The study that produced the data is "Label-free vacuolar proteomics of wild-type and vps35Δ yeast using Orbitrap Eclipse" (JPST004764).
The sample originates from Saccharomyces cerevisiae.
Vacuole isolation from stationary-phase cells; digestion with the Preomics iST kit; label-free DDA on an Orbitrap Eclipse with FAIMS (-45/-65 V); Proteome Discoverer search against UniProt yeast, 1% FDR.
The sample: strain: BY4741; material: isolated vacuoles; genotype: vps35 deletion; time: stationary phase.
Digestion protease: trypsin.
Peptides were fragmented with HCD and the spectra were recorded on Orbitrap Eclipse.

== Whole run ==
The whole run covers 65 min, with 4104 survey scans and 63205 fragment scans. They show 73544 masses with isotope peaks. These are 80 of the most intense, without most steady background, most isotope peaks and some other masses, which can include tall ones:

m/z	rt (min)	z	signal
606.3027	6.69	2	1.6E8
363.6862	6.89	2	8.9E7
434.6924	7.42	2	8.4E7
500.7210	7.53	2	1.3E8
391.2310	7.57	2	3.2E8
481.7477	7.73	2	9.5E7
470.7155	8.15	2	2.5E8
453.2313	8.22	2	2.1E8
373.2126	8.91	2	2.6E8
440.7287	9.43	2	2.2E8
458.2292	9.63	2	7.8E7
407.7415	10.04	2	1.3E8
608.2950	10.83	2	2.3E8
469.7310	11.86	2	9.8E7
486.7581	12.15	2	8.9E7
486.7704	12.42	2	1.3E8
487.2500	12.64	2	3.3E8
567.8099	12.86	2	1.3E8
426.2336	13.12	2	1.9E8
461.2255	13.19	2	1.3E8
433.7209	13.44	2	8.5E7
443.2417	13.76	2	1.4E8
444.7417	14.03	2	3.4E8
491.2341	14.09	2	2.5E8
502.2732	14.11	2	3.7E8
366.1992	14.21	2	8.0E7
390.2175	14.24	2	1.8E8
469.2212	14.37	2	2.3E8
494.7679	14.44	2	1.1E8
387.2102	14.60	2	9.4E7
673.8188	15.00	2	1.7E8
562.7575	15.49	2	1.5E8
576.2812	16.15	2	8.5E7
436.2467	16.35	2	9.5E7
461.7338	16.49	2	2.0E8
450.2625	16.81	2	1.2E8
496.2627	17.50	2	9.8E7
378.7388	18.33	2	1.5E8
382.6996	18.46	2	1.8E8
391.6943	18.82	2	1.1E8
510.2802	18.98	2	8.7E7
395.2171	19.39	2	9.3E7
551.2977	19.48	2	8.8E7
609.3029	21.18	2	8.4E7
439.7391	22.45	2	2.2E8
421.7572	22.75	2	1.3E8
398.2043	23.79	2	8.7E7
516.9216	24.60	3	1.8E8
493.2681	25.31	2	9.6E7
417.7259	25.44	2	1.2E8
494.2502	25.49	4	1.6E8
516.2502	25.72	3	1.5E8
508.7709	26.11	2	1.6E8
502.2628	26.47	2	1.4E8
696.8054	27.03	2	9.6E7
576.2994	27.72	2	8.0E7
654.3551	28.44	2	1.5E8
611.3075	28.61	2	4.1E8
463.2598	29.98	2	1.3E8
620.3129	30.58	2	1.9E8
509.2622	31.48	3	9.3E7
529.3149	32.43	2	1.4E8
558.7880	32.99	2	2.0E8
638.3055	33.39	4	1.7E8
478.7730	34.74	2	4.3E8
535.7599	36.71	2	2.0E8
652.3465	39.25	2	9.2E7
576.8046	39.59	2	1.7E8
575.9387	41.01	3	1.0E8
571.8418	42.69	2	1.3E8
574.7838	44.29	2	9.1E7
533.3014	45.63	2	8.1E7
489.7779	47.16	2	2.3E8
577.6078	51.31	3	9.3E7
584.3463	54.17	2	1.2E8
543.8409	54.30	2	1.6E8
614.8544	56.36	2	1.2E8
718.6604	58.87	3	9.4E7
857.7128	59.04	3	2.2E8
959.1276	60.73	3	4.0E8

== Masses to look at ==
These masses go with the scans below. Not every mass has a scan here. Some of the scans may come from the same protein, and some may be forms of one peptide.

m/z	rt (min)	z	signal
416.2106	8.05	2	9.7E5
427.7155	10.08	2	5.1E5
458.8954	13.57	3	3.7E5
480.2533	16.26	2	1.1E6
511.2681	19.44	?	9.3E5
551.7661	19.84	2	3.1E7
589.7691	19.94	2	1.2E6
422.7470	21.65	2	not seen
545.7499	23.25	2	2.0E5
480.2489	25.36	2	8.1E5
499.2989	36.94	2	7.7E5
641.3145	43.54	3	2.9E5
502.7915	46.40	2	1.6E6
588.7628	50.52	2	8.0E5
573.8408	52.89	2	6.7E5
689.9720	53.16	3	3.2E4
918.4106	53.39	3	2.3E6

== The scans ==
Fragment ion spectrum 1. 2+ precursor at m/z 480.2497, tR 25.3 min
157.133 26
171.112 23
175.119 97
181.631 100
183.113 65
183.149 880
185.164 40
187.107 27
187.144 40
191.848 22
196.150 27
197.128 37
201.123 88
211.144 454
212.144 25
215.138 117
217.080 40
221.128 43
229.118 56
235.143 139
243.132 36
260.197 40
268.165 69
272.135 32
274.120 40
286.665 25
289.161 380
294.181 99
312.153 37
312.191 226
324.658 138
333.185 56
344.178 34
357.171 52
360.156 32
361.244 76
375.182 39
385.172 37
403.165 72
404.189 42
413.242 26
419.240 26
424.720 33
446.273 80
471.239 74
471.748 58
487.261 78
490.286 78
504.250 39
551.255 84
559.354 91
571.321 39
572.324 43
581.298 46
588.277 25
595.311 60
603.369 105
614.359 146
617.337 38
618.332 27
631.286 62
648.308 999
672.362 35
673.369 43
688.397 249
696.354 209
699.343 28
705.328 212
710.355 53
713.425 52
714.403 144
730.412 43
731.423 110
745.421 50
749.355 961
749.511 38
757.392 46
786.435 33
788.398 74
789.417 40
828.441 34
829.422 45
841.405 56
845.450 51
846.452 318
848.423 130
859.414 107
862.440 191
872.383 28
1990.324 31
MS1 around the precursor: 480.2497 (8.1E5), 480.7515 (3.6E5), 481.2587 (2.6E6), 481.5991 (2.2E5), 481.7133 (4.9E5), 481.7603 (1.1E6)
Interpreted peaks: 175.119 (y1 +R) | 289.161 (y2 +N) | 404.189 (y3 +D) | 551.255 (y4 +F) | 648.308 (y5 +P) | 324.658 (y5++) | 749.355 (y6 +T) | 375.182 (y6++) | 862.440 (y7 +I) | 211.144 (b2 +PI) | 312.191 (b3 +T) | 272.135 (y2-NH3) | 631.286 (y5-NH3) | 294.181 (b3-H2O) | 183.149 (a2) | 471.239 (prec-H2O++) | 187.144 (int. IT-CO) | 197.128 (int. IT-H2O) | 215.138 (int. IT) | 360.156 (int. PFD)
Best match: PITPFDNR [near certain, 99%]

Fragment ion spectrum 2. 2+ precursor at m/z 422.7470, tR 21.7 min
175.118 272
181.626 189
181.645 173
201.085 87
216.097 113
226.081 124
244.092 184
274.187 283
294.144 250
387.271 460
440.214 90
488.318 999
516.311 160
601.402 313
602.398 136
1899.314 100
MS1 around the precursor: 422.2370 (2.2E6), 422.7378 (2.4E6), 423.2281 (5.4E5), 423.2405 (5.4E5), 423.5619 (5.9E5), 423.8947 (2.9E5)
Interpreted peaks: 175.118 (y1 +R) | 274.187 (y2 +V) | 387.271 (y3 +L) | 488.318 (y4 +T) | 601.402 (y5 +I) | 244.092 (b2 +EN) | 226.081 (b2-H2O) | 440.214 (b4-H2O) | 216.097 (a2)
Best match: ENITLVR [near certain, 99%]

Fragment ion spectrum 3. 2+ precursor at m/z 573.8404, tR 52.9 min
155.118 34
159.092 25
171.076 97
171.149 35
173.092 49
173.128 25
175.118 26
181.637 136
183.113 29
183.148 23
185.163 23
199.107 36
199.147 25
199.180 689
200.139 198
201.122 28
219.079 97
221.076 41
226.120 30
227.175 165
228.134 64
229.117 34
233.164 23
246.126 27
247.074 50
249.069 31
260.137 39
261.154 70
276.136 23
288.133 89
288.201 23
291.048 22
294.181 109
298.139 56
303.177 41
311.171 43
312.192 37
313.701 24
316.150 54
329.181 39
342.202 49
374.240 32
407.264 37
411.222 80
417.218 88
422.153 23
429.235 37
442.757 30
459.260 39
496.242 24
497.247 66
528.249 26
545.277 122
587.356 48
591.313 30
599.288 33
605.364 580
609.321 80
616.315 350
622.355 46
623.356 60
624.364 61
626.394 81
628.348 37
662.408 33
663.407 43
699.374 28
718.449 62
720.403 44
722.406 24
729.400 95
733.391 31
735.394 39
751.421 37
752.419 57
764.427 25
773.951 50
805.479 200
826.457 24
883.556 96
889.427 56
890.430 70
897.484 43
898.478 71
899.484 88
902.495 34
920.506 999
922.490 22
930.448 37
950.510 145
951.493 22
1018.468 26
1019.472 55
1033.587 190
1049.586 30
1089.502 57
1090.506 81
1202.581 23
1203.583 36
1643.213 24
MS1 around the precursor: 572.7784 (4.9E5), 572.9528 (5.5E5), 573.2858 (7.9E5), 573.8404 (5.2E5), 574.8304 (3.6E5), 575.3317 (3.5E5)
Interpreted peaks: 294.181 (y2 +FK) | 407.264 (y3 +I) | 605.364 (y5 +PT) | 718.449 (y6 +I) | 805.479 (y7 +S) | 920.506 (y8 +D) | 1033.587 (y9 +I) | 227.175 (b2 +II) | 342.202 (b3 +D) | 429.235 (b4 +S) | 587.356 (y5-H2O) | 902.495 (y8-H2O) | 411.222 (b4-H2O) | 722.406 (b7-H2O) | 199.180 (a2) | 173.128 (int. SI-CO) | 183.113 (int. SI-H2O) | 199.107 (int. PT) | 201.122 (int. SI) | 229.117 (int. ID) | 298.139 (int. IDS-H2O) | 312.192 (int. IPT) | 316.150 (int. IDS) | 459.260 (int. PTIF)
Best match: IIDSIPTIFK [near certain, 99%]

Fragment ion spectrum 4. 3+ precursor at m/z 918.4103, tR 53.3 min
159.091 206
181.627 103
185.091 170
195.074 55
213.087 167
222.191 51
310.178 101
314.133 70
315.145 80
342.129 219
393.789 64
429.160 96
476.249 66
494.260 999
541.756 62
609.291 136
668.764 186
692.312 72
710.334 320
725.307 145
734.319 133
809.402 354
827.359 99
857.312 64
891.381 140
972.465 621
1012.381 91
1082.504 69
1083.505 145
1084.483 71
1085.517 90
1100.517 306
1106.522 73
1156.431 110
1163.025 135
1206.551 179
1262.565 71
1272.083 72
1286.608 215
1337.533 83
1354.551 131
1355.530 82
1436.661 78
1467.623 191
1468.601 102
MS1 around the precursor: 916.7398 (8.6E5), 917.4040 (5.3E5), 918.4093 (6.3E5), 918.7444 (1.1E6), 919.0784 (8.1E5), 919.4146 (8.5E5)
Interpreted peaks: 310.178 (y2 +YK) | 494.260 (y4 +PS) | 609.291 (y5 +D) | 710.334 (y6 +T) | 809.402 (y7 +V) | 972.465 (y8 +Y) | 1100.517 (y9 +Q) | 1286.608 (y10 +W) | 1163.025 (y20++) | 1206.551 (y21++ +S) | 213.087 (b2 +DP) | 342.129 (b3 +E) | 429.160 (b4 +S) | 1012.381 (b9) | 1156.431 (b11 +SG) | 1354.551 (b13 +PT) | 1467.623 (b14 +L) | 734.319 (b14++) | 827.359 (b15++ +W) | 891.381 (b16++ +Q) | 476.249 (y4-H2O) | 1082.504 (y9-H2O) | 1083.505 (y9-NH3) | 541.756 (y9-H2O++) | 1262.565 (y22-NH3++) | 195.074 (b2-H2O) | 857.312 (b8-H2O) | 668.764 (b13-H2O++) | 725.307 (b14-H2O++) | 185.091 (a2) | 314.133 (a3) | 315.145 (int. WQ) | 159.091 (imm(W))
Best match: DPESSEETHSGPTLWQYVTDPSYK [near certain, 99%]

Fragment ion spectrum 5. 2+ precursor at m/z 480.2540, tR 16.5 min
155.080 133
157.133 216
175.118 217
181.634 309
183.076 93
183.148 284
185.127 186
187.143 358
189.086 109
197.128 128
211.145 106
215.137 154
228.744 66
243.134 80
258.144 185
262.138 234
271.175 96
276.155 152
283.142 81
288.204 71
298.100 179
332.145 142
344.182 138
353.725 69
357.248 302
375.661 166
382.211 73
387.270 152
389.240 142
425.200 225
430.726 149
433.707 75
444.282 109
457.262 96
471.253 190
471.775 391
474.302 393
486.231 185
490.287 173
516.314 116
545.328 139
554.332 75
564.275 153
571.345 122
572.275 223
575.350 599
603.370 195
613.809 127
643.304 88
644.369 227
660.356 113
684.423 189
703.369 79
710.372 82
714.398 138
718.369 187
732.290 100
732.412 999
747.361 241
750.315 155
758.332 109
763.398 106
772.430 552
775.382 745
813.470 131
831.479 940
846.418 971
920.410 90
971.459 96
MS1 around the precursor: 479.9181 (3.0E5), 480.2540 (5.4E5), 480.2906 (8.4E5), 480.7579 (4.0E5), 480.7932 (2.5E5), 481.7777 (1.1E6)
Interpreted peaks: 357.248 (y3 +PLK) | 444.282 (y4 +S) | 545.328 (y5 +T) | 660.356 (y6 +D) | 775.382 (y7 +D) | 846.418 (y8 +A) | 185.127 (b2 +IA) | 157.133 (a2) | 471.253 (prec-H2O++)
Best match: IADDTSPLK [near certain, 99%]
Another precursor seems to contribute: KVEITLEK (2+, m/z 480.29): 276.155 (y2) | 389.240 (y3) | 490.287 (y4) | 571.345 (b5) | 603.370 (y5) | 684.423 (b6) | 732.412 (y6) | 813.470 (b7) | 831.479 (y7)

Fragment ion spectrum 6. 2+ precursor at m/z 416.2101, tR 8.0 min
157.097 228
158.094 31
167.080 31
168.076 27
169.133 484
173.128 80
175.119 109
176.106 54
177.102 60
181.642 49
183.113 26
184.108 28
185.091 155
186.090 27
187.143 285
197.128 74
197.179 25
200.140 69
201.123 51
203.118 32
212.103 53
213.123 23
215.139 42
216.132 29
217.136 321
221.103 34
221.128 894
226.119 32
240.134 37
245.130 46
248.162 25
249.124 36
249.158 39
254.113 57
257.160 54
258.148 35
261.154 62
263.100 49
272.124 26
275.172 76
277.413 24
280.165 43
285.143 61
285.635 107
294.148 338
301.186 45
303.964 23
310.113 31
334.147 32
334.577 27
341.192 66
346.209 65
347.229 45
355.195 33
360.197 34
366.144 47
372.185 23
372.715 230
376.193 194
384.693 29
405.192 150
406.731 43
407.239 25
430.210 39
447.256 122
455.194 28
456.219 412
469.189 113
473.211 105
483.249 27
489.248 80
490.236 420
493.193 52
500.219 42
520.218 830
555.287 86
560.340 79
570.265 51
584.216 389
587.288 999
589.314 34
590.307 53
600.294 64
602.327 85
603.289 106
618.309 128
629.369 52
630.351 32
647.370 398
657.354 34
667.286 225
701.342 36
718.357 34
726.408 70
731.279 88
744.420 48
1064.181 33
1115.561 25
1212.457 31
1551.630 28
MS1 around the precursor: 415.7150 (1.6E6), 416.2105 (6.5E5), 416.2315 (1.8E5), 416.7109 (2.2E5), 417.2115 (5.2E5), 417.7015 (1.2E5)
Interpreted peaks: 175.119 (y1 +R) | 376.193 (y4 +GGS) | 490.236 (y5 +N) | 587.288 (y6 +P) | 294.148 (y6++) | 245.130 (b2 +LM) | 570.265 (b6) | 158.094 (y1-NH3) | 473.211 (y5-NH3) | 285.143 (y6-H2O++) | 285.635 (y6-NH3++) | 217.136 (a2)
Best match: LMPNGGSR [near certain, 98%]

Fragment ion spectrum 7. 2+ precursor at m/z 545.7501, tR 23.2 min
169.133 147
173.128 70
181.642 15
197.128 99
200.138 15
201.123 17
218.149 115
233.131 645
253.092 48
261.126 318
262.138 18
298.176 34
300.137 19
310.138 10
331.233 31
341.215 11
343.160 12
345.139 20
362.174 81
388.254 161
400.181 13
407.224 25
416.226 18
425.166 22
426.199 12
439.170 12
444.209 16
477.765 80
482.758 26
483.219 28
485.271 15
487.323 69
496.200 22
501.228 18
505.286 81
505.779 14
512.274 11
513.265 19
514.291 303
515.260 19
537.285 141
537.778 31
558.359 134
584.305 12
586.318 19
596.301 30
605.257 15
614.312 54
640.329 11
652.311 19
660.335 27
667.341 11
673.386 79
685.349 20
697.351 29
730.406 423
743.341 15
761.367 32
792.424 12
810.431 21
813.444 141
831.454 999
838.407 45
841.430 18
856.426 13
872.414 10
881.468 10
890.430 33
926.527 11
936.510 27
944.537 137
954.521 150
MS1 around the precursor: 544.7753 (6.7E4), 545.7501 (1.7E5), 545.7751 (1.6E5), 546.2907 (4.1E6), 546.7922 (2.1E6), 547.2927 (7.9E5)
Interpreted peaks: 262.138 (y2 +DK) | 838.407 (y6) | 253.092 (b2 +DH) | 439.170 (b3 +W)
Best match: DHWNYLDK [likely, 80%]

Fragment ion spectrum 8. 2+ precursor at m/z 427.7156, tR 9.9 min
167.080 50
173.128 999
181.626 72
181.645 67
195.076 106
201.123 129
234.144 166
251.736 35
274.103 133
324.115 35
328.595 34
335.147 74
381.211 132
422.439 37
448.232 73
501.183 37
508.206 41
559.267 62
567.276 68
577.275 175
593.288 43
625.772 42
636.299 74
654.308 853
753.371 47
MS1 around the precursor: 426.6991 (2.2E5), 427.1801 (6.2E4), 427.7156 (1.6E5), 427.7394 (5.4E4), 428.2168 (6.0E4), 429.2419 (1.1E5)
Interpreted peaks: 234.144 (y2 +SK) | 381.211 (y3 +F) | 567.276 (y5 +GE) | 654.308 (y6 +S) | 753.371 (y7 +V) | 201.123 (b2 +TV) | 636.299 (y6-H2O) | 173.128 (a2) | 274.103 (int. SGE)
Best match: TVSGEFSK [near certain, 99%]

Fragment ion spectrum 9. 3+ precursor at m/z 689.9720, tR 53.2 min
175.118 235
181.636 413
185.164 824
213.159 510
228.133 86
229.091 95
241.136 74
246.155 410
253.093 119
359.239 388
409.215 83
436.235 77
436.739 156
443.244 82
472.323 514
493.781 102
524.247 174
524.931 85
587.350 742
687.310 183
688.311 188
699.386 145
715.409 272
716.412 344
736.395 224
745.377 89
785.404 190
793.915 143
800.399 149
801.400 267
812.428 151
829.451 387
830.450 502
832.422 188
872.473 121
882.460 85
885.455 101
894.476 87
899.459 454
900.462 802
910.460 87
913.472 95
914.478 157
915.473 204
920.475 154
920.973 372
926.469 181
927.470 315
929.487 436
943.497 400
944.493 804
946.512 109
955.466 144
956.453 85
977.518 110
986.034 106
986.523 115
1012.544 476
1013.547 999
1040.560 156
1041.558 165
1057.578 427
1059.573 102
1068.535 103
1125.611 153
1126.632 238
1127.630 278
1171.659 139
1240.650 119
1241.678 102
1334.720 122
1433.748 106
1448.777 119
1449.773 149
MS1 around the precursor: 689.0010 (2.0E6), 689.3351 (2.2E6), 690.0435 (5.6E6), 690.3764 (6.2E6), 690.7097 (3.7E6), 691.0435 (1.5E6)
Interpreted peaks: no ion series assigned
Best match: unidentified
Part of the spectrum fits: VLASLHDYILNNQDLIAR (3+, m/z 690.04): 175.118 (y1) | 213.159 (b2) | 246.155 (y2) | 359.239 (y3) | 472.323 (y4) | 587.350 (y5) | 715.409 (y6) | 736.395 (b7) | 829.451 (y7) | 899.459 (b8) | 943.497 (y8) | 1012.544 (b9)

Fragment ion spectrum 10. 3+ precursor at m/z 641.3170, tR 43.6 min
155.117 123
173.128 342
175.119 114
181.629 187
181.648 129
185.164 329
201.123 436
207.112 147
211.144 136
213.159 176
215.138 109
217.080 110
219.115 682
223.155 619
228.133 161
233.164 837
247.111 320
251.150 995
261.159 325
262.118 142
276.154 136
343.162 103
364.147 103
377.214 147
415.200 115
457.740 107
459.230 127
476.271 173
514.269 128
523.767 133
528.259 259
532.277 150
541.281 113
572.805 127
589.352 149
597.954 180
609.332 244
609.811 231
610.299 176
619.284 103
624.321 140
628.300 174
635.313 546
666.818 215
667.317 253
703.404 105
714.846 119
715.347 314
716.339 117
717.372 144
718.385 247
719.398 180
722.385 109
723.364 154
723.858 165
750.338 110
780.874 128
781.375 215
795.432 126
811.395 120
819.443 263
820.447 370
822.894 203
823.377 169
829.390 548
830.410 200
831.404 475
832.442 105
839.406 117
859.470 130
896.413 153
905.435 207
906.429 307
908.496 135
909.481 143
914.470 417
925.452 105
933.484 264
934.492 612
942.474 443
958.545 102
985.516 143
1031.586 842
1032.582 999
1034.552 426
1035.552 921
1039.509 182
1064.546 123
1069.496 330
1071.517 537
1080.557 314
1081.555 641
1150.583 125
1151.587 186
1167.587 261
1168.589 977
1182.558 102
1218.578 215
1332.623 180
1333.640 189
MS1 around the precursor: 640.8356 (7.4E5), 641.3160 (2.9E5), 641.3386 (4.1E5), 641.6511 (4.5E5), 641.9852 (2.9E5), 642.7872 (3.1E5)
Interpreted peaks: 175.119 (y1 +R) | 377.214 (y3 +TT) | 514.269 (y4 +H) | 715.347 (y6 +SN) | 829.390 (y7 +N) | 415.200 (y7++) | 942.474 (y8 +I) | 1071.517 (y9 +E) | 1218.578 (y10 +F) | 1332.623 (y11 +N) | 666.818 (y11++) | 723.364 (y12++ +L) | 780.874 (y13++ +D) | 831.404 (y14++ +T) | 261.159 (b2 +IF) | 610.299 (y5-H2O) | 925.452 (y8-NH3) | 714.846 (y12-NH3++) | 896.413 (y15-NH3++) | 233.164 (a2) | 635.313 (prec-H2O+++) | 343.162 (int. DLN) | 667.317 (y11++ iso1) | 781.375 (y13++ iso1)
Best match: IFTDLNFEINSNHTTR [near certain, 99%]
Another precursor seems to contribute: ISFNTEISLEK (2+, m/z 640.84): 201.123 (b2) | 276.154 (y2) | 476.271 (y4) | 589.352 (y5) | 819.443 (y7) | 933.484 (y8) | 1080.557 (y9) | 1167.587 (y10)

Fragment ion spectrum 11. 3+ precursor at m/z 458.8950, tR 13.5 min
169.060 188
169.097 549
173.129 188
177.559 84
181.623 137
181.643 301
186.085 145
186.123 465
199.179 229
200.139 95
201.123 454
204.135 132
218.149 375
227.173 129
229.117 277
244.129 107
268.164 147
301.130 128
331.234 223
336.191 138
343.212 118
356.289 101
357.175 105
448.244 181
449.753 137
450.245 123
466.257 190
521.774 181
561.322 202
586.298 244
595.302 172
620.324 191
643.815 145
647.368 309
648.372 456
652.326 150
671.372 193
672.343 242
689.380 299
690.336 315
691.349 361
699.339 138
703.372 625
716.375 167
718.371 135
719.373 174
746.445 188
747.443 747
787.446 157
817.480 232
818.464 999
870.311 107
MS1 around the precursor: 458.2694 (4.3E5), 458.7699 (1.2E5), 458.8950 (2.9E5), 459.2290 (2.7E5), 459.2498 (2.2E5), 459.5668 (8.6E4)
Interpreted peaks: 218.149 (y2 +AK) | 331.234 (y3 +I) | 690.336 (y6 +DED) | 466.257 (y8++ +LK) | 595.302 (y10++ +EE) | 652.326 (y11++ +N) | 186.085 (b2 +AN) | 200.139 (y2-H2O) | 201.123 (y2-NH3) | 521.774 (y9-H2O++) | 586.298 (y10-H2O++) | 643.815 (y11-NH3++) | 169.060 (b2-NH3)
Best match: ANEELKDEDIAK [near certain, 99%]

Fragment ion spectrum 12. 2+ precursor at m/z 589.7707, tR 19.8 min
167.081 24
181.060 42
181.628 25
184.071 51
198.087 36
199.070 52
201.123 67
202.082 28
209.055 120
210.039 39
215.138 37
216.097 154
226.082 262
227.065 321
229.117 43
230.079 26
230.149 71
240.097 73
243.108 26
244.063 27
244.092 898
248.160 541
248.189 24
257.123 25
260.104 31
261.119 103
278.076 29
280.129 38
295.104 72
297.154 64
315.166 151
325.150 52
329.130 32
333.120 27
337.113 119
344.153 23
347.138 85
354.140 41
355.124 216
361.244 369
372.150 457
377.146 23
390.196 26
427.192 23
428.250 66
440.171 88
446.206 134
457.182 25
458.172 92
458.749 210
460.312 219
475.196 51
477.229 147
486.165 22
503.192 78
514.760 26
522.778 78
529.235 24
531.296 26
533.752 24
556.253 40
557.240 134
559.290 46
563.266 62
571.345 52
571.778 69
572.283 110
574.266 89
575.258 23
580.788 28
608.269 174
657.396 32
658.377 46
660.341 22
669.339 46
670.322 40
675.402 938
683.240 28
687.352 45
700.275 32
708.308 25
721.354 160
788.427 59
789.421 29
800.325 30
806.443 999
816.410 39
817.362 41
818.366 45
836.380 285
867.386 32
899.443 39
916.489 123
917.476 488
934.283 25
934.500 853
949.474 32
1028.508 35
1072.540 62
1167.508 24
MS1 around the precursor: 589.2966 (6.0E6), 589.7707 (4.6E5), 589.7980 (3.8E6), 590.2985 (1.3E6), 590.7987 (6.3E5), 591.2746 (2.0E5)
Interpreted peaks: 390.196 (y3 +NEK) | 477.229 (y4 +S) | 608.269 (y5 +M) | 721.354 (y6 +L) | 836.380 (y7 +D) | 244.092 (b2 +EN) | 818.366 (y7-H2O) | 226.082 (b2-H2O) | 227.065 (b2-NH3) | 325.150 (b3-H2O) | 216.097 (a2) | 315.166 (a3) | 333.120 (int. MSN) | 446.206 (int. LMSN)
Best match: ENVDLMSNEK [near certain, 99%]
Another precursor seems to contribute: DQQMSQVITK (2+, m/z 589.30): 248.160 (y2) | 361.244 (y3) | 372.150 (b3) | 460.312 (y4) | 503.192 (b4) | 675.402 (y6) | 806.443 (y7) | 934.500 (y8)

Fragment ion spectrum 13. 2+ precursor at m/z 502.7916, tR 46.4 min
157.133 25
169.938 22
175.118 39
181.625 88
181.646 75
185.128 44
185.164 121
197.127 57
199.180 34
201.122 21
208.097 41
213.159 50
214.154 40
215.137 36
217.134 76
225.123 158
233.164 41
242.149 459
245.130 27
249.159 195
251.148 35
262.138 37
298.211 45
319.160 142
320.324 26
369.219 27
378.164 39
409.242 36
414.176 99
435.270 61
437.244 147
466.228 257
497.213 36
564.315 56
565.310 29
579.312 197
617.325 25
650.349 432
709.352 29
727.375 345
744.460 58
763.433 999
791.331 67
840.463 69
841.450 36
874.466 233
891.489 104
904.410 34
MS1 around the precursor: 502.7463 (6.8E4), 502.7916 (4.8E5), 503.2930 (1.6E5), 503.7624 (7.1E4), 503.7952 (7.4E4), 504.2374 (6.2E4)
Interpreted peaks: 262.138 (y2 +DK) | 319.160 (y3 +G) | 466.228 (y4 +F) | 579.312 (y5 +L) | 650.349 (y6 +A) | 763.433 (y7 +I) | 891.489 (y8 +Q) | 242.149 (b2 +LQ) | 874.466 (y8-NH3) | 437.244 (y8-H2O++) | 225.123 (b2-NH3) | 409.242 (b4-NH3) | 840.463 (b8-H2O) | 841.450 (b8-NH3) | 214.154 (a2) | 157.133 (int. IA-CO) | 185.128 (int. IA) | 298.211 (int. IAL)
Best match: LQIALFGDK [near certain, 99%]

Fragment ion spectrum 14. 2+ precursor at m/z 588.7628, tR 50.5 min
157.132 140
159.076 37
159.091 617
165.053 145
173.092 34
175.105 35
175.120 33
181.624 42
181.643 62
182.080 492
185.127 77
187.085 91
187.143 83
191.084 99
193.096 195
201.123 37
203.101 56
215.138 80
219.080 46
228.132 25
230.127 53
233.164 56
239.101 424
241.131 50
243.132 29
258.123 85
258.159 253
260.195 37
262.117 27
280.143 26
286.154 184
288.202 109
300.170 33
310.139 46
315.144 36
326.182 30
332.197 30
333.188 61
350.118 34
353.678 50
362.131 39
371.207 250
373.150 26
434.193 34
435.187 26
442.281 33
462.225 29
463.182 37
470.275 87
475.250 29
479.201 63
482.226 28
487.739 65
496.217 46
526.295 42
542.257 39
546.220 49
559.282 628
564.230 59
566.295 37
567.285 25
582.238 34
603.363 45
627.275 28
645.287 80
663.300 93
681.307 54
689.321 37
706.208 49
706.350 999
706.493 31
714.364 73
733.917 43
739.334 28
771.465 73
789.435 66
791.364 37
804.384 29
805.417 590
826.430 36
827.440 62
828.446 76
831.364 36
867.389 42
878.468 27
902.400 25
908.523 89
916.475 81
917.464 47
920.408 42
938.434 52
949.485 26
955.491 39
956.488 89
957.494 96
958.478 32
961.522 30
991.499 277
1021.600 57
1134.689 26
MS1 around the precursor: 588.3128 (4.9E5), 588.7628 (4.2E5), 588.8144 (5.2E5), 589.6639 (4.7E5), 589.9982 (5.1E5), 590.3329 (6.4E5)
Interpreted peaks: 182.080 (y1 +Y) | 239.101 (y2 +G) | 310.139 (y3 +A) | 496.217 (y4 +W) | 203.101 (b2 +TT) | 582.238 (b5 +YSE) | 681.307 (b6 +V) | 867.389 (b7 +W) | 435.187 (b4-H2O) | 564.230 (b5-H2O) | 663.300 (b6-H2O) | 920.408 (b8-H2O) | 175.105 (a2) | 315.144 (int. WAG) | 159.091 (imm(W))
Best match: TTYSEVWAGY [near certain, 99%]

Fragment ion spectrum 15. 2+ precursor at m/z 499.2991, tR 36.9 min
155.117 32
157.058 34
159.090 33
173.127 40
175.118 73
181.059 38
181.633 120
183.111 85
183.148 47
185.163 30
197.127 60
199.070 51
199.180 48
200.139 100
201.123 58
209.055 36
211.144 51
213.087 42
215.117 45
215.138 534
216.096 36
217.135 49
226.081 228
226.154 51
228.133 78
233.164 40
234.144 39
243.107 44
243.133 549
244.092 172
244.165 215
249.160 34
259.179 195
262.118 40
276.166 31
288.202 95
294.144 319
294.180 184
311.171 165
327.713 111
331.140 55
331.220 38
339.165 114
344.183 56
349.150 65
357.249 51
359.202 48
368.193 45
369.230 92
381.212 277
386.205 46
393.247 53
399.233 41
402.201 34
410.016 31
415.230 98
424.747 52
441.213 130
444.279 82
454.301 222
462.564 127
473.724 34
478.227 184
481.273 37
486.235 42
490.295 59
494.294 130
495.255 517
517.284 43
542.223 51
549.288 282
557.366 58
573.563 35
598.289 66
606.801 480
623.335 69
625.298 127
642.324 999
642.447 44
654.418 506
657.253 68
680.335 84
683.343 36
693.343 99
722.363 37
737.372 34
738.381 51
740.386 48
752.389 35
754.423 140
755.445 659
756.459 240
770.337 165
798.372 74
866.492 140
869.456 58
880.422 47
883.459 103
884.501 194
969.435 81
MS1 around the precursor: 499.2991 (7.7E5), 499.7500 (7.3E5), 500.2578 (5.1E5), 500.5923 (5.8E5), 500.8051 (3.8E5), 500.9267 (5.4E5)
Interpreted peaks: 244.165 (y2 +PK) | 357.249 (y3 +L) | 444.279 (y4 +S) | 557.366 (y5 +L) | 654.418 (y6 +P) | 327.713 (y6++) | 884.501 (y8 +ET) | 243.133 (b2 +IE) | 344.183 (b3 +T) | 754.423 (b7) | 226.154 (y2-H2O) | 369.230 (y7-H2O++) | 866.492 (y8-H2O) | 623.335 (b6-H2O) | 215.138 (a2) | 490.295 (prec-H2O++)
Best match: IETPLSLPK [near certain, 99%]

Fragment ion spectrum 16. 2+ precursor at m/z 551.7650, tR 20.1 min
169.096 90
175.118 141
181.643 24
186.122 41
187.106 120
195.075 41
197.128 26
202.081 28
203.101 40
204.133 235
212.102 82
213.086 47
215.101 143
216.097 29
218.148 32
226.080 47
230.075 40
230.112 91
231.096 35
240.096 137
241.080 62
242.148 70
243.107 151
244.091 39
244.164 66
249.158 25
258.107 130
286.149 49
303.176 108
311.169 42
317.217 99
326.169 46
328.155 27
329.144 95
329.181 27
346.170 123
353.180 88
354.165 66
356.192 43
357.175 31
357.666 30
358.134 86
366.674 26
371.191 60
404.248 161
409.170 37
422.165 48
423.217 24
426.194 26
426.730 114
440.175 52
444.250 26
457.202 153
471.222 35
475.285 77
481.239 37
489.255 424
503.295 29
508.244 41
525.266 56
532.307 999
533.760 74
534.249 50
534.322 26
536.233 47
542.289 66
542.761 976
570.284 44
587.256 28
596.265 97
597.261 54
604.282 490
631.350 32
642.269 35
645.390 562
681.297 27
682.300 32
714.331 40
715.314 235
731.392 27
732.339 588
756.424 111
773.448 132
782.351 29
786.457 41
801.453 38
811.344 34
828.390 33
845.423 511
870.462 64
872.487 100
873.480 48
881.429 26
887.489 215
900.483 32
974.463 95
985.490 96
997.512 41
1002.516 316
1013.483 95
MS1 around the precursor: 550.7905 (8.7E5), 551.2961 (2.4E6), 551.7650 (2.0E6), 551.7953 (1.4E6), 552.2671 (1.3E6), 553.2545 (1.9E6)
Interpreted peaks: 175.118 (y1 +R) | 303.176 (y2 +Q) | 489.255 (y3 +W) | 604.282 (y4 +D) | 732.339 (y5 +Q) | 366.674 (y5++) | 845.423 (y6 +I) | 423.217 (y6++) | 974.463 (y7 +E) | 258.107 (b2 +QE) | 371.191 (b3 +I) | 286.149 (y2-NH3) | 587.256 (y4-NH3) | 714.331 (y5-H2O) | 715.314 (y5-NH3) | 357.666 (y5-H2O++) | 828.390 (y6-NH3) | 240.096 (b2-H2O) | 241.080 (b2-NH3) | 353.180 (b3-H2O) | 354.165 (b3-NH3) | 481.239 (b4-H2O) | 596.265 (b5-H2O) | 782.351 (b6-H2O) | 230.112 (a2) | 542.761 (prec-H2O++) | 216.097 (int. QD-CO) | 242.148 (int. IQ) | 244.091 (int. QD) | 357.175 (int. IQD)
Best match: QEIQDWQR [near certain, 99%]
Another precursor seems to contribute: VDNQIGASIGK (2+, m/z 551.30): 204.133 (y2) | 215.101 (b2) | 317.217 (y3) | 329.144 (b3) | 404.248 (y4) | 457.202 (b4) | 475.285 (y5) | 532.307 (y6) | 570.284 (b5) | 645.390 (y7) | 773.448 (y8) | 887.489 (y9) | 1002.516 (y10)

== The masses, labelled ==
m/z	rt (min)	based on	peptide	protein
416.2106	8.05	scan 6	LMPNGGSR	YBR241C
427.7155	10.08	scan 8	TVSGEFSK	FMP27
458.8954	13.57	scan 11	ANEELKDEDIAK	FMP27
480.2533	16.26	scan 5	IADDTSPLK	FMP27
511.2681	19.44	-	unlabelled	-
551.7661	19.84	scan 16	QEIQDWQR	YBR241C
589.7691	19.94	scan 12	ENVDLMSNEK	FMP27
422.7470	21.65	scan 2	ENITLVR	LYS2
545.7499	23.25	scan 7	DHWNYLDK (uncertain)	LYS2, if the peptide is right
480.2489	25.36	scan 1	PITPFDNR	FMP27
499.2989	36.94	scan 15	IETPLSLPK	FMP27
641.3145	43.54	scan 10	IFTDLNFEINSNHTTR	FMP27
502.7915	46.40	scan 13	LQIALFGDK	FMP27
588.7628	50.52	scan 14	TTYSEVWAGY	YBR241C
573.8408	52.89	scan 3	IIDSIPTIFK	FMP27
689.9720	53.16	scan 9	unlabelled	-
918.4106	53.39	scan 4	DPESSEETHSGPTLWQYVTDPSYK	YBR241C

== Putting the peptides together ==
- Scans 1, 3, 5, 8, 10, 11, 12, 13 and 15: 9 peptides of Protein FMP27, mitochondrial (FMP27, Q06179). These scans cover residues 224-233, 244-255, 705-713, 1012-1021, 1044-1052, 1372-1387, 1768-1775, 1849-1856 and 2605-2613 of its 2628 residues.
- Scans 4, 6, 14 and 16: 4 peptides of Probable metabolite transport protein YBR241C (YBR241C, P38142). These scans cover residues 7-14, 257-264, 271-294 and 479-488 of its 488 residues.